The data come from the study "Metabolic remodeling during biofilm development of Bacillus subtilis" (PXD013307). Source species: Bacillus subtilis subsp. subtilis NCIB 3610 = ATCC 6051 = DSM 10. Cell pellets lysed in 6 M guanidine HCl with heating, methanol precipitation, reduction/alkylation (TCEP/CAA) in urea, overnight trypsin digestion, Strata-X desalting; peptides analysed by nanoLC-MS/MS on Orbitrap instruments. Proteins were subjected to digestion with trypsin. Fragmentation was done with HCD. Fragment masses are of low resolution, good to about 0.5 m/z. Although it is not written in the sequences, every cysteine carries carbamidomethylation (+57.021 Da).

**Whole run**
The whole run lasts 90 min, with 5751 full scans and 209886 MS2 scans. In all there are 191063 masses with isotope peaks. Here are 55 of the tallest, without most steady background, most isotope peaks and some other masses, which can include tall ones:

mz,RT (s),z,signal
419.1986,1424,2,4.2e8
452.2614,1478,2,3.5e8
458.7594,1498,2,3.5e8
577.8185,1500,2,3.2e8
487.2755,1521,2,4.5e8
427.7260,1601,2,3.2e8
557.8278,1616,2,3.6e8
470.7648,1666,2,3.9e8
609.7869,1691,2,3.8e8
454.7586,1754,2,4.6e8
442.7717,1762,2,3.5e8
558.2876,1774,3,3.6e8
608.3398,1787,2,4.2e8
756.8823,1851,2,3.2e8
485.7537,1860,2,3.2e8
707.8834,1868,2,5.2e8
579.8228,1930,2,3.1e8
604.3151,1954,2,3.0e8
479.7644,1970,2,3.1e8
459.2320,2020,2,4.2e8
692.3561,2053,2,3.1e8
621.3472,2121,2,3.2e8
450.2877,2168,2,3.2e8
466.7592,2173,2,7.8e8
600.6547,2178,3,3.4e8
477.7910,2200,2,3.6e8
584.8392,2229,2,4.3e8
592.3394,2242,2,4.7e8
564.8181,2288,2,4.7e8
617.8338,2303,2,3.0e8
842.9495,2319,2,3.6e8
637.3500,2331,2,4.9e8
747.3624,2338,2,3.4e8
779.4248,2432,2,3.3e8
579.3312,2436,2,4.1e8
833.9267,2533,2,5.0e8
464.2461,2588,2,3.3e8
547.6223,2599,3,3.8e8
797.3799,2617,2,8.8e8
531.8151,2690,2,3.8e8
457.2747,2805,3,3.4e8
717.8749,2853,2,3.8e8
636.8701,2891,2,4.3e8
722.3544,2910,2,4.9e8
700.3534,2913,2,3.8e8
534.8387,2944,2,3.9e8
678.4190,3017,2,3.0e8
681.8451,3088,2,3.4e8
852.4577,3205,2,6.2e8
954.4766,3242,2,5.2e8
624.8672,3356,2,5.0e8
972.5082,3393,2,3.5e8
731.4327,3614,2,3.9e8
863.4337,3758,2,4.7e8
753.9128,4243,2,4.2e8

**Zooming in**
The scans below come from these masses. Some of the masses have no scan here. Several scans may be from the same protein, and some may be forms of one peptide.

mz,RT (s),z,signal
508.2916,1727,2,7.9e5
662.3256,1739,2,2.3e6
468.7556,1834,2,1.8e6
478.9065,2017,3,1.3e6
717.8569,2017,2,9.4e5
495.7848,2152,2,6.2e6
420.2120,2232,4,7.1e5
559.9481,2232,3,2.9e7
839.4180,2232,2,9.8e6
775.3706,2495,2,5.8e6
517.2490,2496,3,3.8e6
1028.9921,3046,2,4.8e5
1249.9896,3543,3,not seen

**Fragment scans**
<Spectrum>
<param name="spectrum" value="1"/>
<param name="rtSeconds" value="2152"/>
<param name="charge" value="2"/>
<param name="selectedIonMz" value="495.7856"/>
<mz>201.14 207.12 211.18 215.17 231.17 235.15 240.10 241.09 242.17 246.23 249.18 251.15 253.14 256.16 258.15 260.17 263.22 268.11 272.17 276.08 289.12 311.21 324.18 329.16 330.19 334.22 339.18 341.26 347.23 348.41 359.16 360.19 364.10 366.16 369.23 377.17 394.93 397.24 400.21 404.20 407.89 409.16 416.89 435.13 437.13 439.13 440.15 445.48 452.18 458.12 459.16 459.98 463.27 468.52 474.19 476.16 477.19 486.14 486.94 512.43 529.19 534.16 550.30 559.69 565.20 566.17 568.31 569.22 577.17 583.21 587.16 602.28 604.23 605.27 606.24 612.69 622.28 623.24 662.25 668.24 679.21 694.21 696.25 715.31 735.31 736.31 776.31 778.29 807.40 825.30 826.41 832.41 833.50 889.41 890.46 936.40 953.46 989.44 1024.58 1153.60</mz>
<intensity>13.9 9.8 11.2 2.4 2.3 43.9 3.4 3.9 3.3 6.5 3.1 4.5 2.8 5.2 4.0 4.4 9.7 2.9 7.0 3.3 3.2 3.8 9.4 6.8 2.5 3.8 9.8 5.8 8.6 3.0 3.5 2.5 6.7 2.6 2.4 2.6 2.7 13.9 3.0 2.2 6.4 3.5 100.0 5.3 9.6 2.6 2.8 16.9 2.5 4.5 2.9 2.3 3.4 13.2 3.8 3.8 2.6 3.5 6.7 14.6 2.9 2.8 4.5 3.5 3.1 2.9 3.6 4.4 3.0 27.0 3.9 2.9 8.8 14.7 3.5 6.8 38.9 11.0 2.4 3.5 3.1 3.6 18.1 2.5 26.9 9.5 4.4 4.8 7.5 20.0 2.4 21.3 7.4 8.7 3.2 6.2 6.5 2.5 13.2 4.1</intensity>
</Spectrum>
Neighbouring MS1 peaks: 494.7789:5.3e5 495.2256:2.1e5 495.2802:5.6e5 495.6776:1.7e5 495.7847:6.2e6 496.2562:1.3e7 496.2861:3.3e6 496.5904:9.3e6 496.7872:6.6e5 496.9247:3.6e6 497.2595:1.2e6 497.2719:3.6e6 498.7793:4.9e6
Candidate sequences:
1) TGPIQFTVK | 99%
Source protein: SPbeta prophage-derived uncharacterized lipoprotein YonS (yonS, O31942)
Ion assignments:
246.23  y2
256.16  b3
329.16  y3-H2O
347.23  y3
369.23  b4
416.89  y7^2+
445.48  y8^2+
476.16  y4-H2O
604.23  y5-H2O
605.27  y5-NH3
606.24  y5-NH3 isotope
622.28  y5
623.24  y5 isotope
735.31  y6
736.31  y6 isotope
832.41  y7
833.50  y7 isotope
889.41  y8
890.46  y8 isotope

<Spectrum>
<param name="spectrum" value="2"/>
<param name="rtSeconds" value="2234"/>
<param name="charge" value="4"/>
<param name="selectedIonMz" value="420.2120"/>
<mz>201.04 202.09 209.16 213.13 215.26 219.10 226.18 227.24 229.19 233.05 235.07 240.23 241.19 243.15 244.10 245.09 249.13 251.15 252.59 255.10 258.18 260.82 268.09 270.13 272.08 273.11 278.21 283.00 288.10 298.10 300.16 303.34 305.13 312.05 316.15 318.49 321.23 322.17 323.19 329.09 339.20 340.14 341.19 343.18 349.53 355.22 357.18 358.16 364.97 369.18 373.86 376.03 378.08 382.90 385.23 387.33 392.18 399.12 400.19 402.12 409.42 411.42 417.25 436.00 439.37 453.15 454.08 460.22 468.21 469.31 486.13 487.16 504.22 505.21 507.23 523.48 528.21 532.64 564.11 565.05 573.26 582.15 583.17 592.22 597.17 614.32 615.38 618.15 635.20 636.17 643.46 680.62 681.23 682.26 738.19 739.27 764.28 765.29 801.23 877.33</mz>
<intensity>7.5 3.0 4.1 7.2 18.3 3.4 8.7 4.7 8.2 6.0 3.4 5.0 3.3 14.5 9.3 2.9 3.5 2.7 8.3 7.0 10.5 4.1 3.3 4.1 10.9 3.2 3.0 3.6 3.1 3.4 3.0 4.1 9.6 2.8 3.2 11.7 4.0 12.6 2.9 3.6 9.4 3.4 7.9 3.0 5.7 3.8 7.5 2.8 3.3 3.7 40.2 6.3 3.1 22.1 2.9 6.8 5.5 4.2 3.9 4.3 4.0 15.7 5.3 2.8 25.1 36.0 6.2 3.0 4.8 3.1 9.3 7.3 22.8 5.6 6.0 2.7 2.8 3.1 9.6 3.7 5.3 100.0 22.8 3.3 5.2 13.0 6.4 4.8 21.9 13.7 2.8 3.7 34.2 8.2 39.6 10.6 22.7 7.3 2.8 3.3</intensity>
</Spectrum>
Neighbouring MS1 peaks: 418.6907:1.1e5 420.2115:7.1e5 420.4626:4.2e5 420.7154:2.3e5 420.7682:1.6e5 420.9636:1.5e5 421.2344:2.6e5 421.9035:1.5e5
Candidate sequences:
1) DKLEEWIEMSNRK | 99%
Source protein: General stress protein 13 (yugI, P80870)
Ion assignments:
252.59  y4^2+
339.20  b3-H2O
357.18  b3
373.86  y6-H2O^2+
382.90  y6^2+
417.25  y3
439.37  y7^2+
486.13  b4
504.22  y4
505.21  y4 isotope
635.20  y5
764.28  y6
765.29  y6 isotope
801.23  b6
877.33  y7

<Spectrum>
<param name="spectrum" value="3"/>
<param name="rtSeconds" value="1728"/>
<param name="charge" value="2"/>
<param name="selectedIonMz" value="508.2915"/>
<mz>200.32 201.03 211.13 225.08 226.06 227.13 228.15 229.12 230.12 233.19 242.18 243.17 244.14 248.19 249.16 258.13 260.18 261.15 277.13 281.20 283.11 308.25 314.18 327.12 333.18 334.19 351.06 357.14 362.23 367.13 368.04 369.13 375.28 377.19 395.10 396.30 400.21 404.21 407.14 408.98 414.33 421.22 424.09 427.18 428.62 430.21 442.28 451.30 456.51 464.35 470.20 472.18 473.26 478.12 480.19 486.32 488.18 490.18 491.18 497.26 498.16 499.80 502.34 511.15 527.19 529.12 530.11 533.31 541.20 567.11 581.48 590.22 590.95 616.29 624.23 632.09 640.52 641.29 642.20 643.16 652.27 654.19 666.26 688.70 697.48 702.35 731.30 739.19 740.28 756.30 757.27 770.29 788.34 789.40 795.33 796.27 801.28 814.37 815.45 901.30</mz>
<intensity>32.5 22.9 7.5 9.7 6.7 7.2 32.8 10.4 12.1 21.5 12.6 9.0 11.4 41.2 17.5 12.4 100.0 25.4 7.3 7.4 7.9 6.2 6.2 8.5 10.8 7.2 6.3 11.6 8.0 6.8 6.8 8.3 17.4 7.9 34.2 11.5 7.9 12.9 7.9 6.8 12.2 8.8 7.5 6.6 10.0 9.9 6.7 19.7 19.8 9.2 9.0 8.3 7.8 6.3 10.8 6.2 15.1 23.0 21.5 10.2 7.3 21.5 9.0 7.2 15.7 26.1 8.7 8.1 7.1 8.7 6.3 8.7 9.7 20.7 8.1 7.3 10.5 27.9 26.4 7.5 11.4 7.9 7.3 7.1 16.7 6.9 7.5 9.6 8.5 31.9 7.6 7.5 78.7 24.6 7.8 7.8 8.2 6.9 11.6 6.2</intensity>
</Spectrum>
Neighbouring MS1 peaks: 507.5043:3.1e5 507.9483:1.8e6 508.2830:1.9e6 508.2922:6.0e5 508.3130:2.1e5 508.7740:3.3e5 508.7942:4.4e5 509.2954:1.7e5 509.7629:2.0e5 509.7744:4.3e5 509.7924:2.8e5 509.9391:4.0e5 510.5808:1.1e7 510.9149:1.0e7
Candidate sequences:
1) NLGDKLDLK | 99%
Source protein: SPbeta prophage-derived uncharacterized lipoprotein YonS (yonS, O31942)
Ion assignments:
211.13  b2-NH3
228.15  b2
260.18  y2
357.14  y3-H2O or y6-H2O^2+
375.28  y3
395.10  y7^2+
400.21  b4
451.30  y8^2+
470.20  y4-H2O
488.18  y4
511.15  b5-NH3
616.29  y5
624.23  b6-NH3
641.29  b6
731.30  y6
756.30  b7
757.27  b7 isotope
770.29  y7-H2O
788.34  y7
789.40  y7 isotope

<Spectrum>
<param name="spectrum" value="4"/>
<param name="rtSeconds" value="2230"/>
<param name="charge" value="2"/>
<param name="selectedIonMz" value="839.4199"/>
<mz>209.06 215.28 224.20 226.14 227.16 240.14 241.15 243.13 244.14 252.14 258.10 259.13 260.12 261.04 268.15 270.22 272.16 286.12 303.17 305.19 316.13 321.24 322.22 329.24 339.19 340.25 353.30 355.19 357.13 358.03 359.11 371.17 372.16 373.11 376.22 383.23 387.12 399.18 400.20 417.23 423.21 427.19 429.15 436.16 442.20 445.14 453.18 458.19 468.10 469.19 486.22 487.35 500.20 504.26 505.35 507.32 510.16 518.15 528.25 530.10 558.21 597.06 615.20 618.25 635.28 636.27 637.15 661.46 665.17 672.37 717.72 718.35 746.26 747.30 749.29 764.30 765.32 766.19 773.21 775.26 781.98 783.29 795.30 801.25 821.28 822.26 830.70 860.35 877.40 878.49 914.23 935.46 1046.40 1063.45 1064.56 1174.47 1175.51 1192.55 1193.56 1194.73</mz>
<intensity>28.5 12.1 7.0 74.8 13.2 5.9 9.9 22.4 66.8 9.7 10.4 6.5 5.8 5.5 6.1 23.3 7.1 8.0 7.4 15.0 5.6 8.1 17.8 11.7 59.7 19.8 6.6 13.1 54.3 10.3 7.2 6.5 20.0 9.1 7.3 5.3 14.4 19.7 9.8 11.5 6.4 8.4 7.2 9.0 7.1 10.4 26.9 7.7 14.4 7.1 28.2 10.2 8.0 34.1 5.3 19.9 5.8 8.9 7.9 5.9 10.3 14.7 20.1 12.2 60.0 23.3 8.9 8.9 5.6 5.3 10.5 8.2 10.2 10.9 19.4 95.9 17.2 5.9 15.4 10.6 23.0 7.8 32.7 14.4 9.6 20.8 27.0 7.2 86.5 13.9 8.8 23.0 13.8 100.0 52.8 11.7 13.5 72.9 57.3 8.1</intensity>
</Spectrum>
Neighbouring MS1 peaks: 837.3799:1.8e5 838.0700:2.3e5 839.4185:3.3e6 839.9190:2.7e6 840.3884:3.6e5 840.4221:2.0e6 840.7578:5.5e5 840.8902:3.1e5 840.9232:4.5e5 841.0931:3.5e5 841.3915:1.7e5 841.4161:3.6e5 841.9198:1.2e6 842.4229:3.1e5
The same neutral mass as scan 2, at another charge and at about the same time. Recurring here: that scan's b3, b4, b6, y3, y4, y5, y6 and y7.
Candidate sequences:
1) DKLEEWIEMSNRK | 99%
Source protein: General stress protein 13 (yugI, P80870)
Ion assignments:
226.14  b2-H2O
244.14  b2
286.12  y2-NH3
303.17  y2
329.24  a3
339.19  b3-H2O
357.13  b3
358.03  b3 isotope
399.18  y3-H2O
417.23  y3
458.19  a4
486.22  b4
487.35  b4 isotope
504.26  y4
505.35  y4 isotope
615.20  b5
618.25  y5-NH3
635.28  y5
636.27  y5 isotope
661.46  y10^2+
747.30  y6-NH3
764.30  y6
765.32  y6 isotope
781.98  y12^2+
783.29  b6-H2O
801.25  b6
860.35  y7-NH3
877.40  y7
878.49  y7 isotope
1063.45  y8
1064.56  y8 isotope
1174.47  b9
1175.51  y9-NH3
1192.55  y9
1193.56  y9 isotope

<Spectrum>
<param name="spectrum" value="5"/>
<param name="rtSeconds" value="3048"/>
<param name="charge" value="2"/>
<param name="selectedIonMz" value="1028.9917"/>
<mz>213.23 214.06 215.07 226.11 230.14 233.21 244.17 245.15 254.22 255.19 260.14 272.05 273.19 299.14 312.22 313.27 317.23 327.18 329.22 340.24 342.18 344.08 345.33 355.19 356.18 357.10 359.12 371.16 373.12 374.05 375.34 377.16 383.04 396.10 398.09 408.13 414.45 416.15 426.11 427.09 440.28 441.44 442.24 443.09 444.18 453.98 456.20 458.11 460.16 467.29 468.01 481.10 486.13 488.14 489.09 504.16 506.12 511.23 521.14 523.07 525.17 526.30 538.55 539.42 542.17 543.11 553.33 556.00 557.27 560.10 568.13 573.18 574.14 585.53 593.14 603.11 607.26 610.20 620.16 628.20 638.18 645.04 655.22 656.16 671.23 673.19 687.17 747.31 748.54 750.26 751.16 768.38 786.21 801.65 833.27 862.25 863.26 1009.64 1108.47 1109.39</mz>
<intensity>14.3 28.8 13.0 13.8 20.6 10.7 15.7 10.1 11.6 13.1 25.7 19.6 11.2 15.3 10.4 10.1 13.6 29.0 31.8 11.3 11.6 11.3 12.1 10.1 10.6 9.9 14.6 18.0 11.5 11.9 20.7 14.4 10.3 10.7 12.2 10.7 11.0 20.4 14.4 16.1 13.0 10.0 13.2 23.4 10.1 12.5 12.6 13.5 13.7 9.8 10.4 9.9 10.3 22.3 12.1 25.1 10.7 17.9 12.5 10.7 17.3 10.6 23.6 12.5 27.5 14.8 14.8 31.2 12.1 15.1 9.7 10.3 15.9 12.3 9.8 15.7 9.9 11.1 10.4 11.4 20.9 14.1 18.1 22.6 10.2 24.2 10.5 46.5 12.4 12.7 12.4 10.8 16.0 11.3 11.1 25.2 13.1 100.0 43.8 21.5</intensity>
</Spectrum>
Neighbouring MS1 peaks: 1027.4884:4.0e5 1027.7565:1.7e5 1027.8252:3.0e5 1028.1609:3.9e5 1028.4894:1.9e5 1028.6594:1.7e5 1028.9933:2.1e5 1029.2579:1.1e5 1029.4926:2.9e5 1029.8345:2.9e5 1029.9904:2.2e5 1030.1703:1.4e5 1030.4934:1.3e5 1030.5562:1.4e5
Candidate sequences:
1) VNDSGSIIYVFDNEEDIK | 99%
Source protein: SPbeta prophage-derived uncharacterized lipoprotein YonS (yonS, O31942)
Ion assignments:
214.06  b2
260.14  y2
329.22  b3
375.34  y3
398.09  b4-H2O
416.15  b4
456.20  b5-NH3
504.16  y4
542.17  b6-H2O
560.10  b6
655.22  b7-H2O
656.16  b7-NH3
673.19  b7
747.31  y6
768.38  b8-H2O
786.21  b8
862.25  y7
863.26  y7 isotope
1009.64  y8
1108.47  y9
1109.39  y9 isotope

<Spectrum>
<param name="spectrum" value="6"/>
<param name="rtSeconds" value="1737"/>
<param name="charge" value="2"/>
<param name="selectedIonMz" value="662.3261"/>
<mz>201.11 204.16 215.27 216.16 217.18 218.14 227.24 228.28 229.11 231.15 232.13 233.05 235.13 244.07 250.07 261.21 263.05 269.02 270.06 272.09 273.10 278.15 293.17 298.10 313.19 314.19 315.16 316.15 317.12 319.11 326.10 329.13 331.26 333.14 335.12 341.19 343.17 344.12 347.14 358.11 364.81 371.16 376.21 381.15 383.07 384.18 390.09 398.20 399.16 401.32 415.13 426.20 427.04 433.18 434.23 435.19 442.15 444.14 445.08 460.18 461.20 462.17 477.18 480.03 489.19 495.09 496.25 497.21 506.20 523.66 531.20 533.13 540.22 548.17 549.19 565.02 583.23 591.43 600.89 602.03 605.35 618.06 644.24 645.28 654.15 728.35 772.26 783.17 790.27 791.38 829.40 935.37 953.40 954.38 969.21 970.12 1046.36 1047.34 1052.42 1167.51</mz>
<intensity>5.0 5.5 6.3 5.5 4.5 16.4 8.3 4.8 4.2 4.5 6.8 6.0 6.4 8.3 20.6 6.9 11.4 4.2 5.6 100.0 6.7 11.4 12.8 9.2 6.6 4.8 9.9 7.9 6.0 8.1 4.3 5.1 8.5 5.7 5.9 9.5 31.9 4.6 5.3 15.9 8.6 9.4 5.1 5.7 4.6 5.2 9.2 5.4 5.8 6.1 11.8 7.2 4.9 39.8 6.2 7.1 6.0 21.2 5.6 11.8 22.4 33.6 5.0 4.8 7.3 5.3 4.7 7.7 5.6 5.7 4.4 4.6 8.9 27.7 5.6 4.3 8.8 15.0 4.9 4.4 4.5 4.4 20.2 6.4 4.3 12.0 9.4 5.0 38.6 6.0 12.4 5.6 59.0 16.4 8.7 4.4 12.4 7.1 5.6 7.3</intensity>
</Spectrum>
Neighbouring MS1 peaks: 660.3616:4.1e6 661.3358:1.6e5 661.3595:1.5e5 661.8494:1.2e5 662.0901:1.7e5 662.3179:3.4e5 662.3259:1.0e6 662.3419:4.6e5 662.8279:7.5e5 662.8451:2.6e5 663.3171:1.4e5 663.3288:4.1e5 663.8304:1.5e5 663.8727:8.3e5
Candidate sequences:
1) VGDVYEIDGGTAK | 99%
Source protein: SPbeta prophage-derived uncharacterized lipoprotein YonS (yonS, O31942)
Ion assignments:
201.11  y2-NH3
218.14  y2
244.07  a3
272.09  b3
319.11  y3
331.26  y7^2+
343.17  a4
358.11  y4-H2O
371.16  b4
376.21  y4
415.13  y5-H2O
433.18  y5
434.23  y5 isotope
506.20  a5
531.20  y6-NH3
548.17  y6
549.19  y6 isotope
644.24  y7-NH3
772.26  y8-H2O
790.27  y8
791.38  y8 isotope
935.37  y9-H2O
953.40  y9
954.38  y9 isotope
1052.42  y10
1167.51  y11

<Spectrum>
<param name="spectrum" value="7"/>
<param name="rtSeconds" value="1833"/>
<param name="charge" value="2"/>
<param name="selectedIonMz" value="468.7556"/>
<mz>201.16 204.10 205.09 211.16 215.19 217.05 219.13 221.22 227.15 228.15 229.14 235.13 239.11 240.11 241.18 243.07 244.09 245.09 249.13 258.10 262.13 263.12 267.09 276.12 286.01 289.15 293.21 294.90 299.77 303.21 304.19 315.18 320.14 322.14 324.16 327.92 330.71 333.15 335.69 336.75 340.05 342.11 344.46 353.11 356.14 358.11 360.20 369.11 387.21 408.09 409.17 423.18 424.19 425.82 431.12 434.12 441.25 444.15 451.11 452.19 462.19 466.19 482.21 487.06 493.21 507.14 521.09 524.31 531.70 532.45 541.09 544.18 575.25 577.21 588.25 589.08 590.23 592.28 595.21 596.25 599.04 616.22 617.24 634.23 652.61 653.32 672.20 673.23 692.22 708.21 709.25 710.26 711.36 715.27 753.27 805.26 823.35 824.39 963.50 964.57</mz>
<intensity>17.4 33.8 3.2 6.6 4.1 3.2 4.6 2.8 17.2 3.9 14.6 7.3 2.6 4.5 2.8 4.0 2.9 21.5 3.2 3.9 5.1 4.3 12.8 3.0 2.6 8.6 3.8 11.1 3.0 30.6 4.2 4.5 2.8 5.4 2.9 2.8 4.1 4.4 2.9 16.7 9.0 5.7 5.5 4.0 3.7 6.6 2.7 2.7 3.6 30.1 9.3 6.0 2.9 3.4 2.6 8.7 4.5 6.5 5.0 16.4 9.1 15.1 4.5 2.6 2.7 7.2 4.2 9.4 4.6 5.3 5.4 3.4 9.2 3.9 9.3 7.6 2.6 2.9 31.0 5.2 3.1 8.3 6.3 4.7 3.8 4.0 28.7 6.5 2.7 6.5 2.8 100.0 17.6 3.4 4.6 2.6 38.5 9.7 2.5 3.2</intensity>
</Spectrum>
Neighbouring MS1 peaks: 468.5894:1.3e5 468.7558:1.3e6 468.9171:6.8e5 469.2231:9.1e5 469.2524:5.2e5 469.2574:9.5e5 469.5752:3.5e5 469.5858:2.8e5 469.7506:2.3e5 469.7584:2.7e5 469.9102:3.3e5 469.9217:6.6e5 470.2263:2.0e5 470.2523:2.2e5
Candidate sequences:
1) LLDEYVGK | 85%
2) LIDEYVGK | 15%
Source protein: SPbeta prophage-derived uncharacterized lipoprotein YonS (yonS, O31942)
Ion assignments, assuming the first:
204.10  y2
227.15  b2
289.15  y5-H2O^2+
303.21  y3
324.16  b3-H2O
342.11  b3
466.19  y4
577.21  y5-H2O
595.21  y5
596.25  y5 isotope
616.22  b5-H2O
634.23  b5
692.22  y6-H2O
710.26  y6
711.36  y6 isotope
715.27  b6-H2O
823.35  y7
824.39  y7 isotope

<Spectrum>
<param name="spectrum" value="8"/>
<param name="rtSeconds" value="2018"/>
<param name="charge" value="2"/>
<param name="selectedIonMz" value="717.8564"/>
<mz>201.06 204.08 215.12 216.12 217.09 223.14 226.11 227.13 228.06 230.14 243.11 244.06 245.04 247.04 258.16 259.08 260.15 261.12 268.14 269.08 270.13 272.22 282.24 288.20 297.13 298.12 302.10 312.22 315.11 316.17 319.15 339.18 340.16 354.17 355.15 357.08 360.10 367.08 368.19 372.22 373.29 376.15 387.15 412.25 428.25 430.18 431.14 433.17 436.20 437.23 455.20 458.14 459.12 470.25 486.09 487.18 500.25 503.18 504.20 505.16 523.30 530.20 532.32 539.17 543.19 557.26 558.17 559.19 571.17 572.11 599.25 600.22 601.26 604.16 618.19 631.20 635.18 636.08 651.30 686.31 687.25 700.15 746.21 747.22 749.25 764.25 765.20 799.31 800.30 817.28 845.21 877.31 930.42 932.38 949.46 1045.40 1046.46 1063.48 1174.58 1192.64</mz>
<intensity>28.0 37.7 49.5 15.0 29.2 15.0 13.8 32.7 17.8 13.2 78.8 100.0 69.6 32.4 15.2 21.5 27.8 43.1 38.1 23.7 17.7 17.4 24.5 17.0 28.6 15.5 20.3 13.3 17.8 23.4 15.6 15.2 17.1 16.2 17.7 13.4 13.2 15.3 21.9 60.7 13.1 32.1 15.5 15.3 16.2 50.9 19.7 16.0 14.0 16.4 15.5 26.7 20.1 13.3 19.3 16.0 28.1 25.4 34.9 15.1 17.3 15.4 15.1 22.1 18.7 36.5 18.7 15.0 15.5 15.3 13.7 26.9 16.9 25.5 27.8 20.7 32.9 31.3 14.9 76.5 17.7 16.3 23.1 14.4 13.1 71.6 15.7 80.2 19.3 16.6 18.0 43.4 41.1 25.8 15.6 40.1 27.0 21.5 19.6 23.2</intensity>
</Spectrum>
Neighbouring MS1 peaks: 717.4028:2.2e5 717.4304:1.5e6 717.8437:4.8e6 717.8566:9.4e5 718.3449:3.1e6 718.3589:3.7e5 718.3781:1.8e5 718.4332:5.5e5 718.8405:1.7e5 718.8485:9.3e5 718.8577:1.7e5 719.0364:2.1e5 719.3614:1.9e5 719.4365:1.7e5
Compared with scan 2, the neutral mass is about 243.12 Da lighter. Recurring here: that scan's y4, y5, y6 and y7. Moved by the same mass: that scan's b4 to 243.11 (b2 here).
Candidate sequences:
1) LEEWIEMSNRK | 99%
Source protein: General stress protein 13 (yugI, P80870)
Ion assignments:
215.12  a2
243.11  b2
354.17  b3-H2O
372.22  b3
373.29  b3 isotope
504.20  y4
505.16  y4 isotope
530.20  a4
532.32  y8^2+
635.18  y5
764.25  y6
765.20  y6 isotope
877.31  y7
1063.48  y8
1192.64  y9

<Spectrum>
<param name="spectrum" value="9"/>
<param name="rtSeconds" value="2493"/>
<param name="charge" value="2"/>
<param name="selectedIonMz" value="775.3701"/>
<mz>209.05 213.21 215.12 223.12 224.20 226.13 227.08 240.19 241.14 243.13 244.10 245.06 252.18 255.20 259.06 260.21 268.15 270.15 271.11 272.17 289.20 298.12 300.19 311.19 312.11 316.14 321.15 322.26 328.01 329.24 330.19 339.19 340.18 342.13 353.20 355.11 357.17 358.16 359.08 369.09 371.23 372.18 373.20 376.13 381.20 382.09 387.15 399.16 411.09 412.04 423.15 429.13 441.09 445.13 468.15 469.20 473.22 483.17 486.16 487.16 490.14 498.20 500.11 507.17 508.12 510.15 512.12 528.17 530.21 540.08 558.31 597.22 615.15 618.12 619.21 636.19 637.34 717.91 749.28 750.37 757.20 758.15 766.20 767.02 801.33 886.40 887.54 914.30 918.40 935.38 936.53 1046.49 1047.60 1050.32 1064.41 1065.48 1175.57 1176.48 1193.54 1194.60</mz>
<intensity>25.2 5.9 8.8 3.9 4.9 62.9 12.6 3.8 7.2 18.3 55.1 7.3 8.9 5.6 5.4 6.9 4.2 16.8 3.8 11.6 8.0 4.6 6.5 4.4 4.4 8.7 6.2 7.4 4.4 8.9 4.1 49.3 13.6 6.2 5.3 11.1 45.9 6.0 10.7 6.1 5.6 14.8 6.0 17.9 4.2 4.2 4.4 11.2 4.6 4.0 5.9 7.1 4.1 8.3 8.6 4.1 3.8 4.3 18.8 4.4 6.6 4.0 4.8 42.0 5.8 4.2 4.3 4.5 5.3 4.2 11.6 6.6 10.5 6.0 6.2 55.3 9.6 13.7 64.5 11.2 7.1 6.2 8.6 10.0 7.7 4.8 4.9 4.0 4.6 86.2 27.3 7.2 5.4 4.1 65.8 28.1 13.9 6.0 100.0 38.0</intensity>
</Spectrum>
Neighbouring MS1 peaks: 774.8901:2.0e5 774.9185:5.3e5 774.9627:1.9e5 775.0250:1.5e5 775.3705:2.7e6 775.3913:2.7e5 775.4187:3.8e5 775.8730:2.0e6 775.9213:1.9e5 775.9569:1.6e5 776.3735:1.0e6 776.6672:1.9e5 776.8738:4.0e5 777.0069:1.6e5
Relative to scan 2, the neutral mass is about 128.09 Da lighter. The peaks in common include that scan's b3, b4 and b6. Shifted by that mass: scan 2's y3 to 289.20 (y2 here), y4 to 376.13 (y3 here), y5 to 507.17 (y4 here), y6 to 636.19 (y5 here), y7 to 749.28 (y6 here).
Candidate sequences:
1) DKLEEWIEMSNR | 99%
Source protein: General stress protein 13 (yugI, P80870)
Ion assignments:
226.13  b2-H2O
244.10  b2
272.17  y2-NH3
289.20  y2
329.24  a3
339.19  b3-H2O
357.17  b3
359.08  y3-NH3
376.13  y3
468.15  b4-H2O
486.16  b4
487.16  b4 isotope
490.14  y4-NH3
507.17  y4
508.12  y4 isotope
615.15  b5
619.21  y5-NH3
636.19  y5
637.34  y5 isotope
717.91  y11^2+
749.28  y6
750.37  y6 isotope
766.20  prec-H2O^2+
801.33  b6
886.40  a7
918.40  y7-NH3
935.38  y7
936.53  y7 isotope
1046.49  y8-H2O
1047.60  y8-H2O isotope
1064.41  y8
1065.48  y8 isotope
1193.54  y9
1194.60  y9 isotope

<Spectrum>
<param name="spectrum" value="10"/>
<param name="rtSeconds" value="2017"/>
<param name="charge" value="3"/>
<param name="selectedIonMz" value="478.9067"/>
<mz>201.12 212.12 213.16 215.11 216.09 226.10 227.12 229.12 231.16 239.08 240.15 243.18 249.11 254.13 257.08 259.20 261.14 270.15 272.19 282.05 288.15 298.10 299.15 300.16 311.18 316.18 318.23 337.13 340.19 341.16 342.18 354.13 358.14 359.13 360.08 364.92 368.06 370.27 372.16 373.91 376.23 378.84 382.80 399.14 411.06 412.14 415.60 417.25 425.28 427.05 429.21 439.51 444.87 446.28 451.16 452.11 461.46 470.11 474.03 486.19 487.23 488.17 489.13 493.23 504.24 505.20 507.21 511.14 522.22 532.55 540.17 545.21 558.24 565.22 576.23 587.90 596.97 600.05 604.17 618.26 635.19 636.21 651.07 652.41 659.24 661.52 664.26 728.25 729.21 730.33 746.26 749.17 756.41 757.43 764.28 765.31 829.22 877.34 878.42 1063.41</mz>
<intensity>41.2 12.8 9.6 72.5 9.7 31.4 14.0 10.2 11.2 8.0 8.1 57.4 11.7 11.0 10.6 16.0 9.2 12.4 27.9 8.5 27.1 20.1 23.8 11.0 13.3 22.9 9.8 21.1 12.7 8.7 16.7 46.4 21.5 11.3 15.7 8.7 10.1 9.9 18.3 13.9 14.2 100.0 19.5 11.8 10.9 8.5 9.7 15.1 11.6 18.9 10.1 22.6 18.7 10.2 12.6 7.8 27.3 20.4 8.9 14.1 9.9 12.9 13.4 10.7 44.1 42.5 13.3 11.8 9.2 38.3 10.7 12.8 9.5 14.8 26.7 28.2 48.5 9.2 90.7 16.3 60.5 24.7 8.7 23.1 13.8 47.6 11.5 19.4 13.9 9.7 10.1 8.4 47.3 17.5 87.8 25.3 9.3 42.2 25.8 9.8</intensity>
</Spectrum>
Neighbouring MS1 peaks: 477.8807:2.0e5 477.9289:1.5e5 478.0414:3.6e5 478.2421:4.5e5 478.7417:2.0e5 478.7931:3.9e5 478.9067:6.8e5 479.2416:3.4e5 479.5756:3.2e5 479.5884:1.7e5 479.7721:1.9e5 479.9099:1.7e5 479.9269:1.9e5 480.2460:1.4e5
The same neutral mass as scan 8, in a different charge state and at about the same time. Shared peaks include that scan's b2, b3, y4, y5, y6, y7, y8 and y8^2+.
Candidate sequences:
1) LEEWIEMSNRK | 99%
Source protein: General stress protein 13 (yugI, P80870)
Ion assignments:
215.11  a2
243.18  b2
318.23  y5^2+
354.13  b3-H2O
372.16  b3
382.80  y6^2+
399.14  y3-H2O
417.25  y3
486.19  y4-H2O
504.24  y4
532.55  y8^2+
540.17  b4-H2O
558.24  b4
596.97  y9^2+
635.19  y5
636.21  y5 isotope
661.52  y10^2+
764.28  y6
765.31  y6 isotope
877.34  y7
878.42  y7 isotope
1063.41  y8

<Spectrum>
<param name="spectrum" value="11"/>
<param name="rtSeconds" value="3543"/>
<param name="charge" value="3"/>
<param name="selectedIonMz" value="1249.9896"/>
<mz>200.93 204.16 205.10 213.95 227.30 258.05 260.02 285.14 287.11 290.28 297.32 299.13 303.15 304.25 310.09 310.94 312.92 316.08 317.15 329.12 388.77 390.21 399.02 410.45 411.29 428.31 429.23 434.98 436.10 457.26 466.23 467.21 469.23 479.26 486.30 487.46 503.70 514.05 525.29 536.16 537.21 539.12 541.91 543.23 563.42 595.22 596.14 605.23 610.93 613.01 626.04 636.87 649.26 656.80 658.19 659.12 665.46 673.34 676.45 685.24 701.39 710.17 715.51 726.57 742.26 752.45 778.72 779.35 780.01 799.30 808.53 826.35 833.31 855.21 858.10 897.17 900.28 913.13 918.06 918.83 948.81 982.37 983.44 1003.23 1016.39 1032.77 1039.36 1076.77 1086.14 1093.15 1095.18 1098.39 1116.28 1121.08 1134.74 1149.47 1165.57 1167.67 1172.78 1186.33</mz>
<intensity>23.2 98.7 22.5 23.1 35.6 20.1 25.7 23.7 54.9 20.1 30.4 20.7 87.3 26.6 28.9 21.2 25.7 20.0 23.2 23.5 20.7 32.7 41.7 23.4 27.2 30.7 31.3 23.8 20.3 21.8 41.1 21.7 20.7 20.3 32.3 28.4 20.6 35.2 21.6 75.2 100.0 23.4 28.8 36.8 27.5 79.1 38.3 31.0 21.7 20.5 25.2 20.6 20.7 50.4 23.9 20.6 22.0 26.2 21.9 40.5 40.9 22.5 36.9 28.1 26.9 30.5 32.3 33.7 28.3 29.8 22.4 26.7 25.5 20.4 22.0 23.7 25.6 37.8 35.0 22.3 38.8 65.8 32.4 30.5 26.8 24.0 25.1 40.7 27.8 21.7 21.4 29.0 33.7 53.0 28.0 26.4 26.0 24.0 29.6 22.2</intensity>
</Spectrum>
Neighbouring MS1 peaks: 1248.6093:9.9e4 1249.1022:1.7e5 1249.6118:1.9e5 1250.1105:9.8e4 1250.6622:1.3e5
Against scan 7, the neutral mass is about 2811.45 Da heavier. Recurring here: scan 7's y2, y3, y4, y5 and y6.
Candidate sequences:
1) FRPSLAQLATSTGVQIDEPSLLESDRLLDEYVGK | 99%
Source protein: SPbeta prophage-derived uncharacterized lipoprotein YonS (yonS, O31942)
Ion assignments:
204.16  y2
285.14  y3-H2O
287.11  b2-NH3
303.15  y3
457.26  b8^2+
466.23  y4
543.23  b10^2+
595.22  y5
596.14  y5 isotope
710.17  y6
715.51  b14^2+
779.35  b15^2+
982.37  y17^2+

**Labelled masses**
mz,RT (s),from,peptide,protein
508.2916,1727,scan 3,NLGDKLDLK,yonS
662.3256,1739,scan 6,VGDVYEIDGGTAK,yonS
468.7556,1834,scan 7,LLDEYVGK,yonS
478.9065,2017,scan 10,LEEWIEMSNRK,yugI
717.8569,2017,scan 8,LEEWIEMSNRK,yugI
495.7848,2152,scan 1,TGPIQFTVK,yonS
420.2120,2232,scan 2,DKLEEWIEMSNRK,yugI
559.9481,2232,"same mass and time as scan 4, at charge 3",DKLEEWIEMSNRK,yugI
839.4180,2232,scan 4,DKLEEWIEMSNRK,yugI
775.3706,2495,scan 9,DKLEEWIEMSNR,yugI
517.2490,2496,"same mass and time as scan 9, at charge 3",DKLEEWIEMSNR,yugI
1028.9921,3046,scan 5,VNDSGSIIYVFDNEEDIK,yonS
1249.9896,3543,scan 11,FRPSLAQLATSTGVQIDEPSLLESDRLLDEYVGK,yonS

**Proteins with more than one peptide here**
- Scans 1, 3, 5, 6, 7 and 11: 6 peptides of SPbeta prophage-derived uncharacterized lipoprotein YonS (yonS, O31942). These scans cover residues 57-69, 82-90, 120-171 and 190-198 of its 203 residues.
- Scans 2, 4, 8, 9 and 10: 3 peptides of General stress protein 13 (yugI, P80870). These scans cover residues 113-125 of its 130 residues.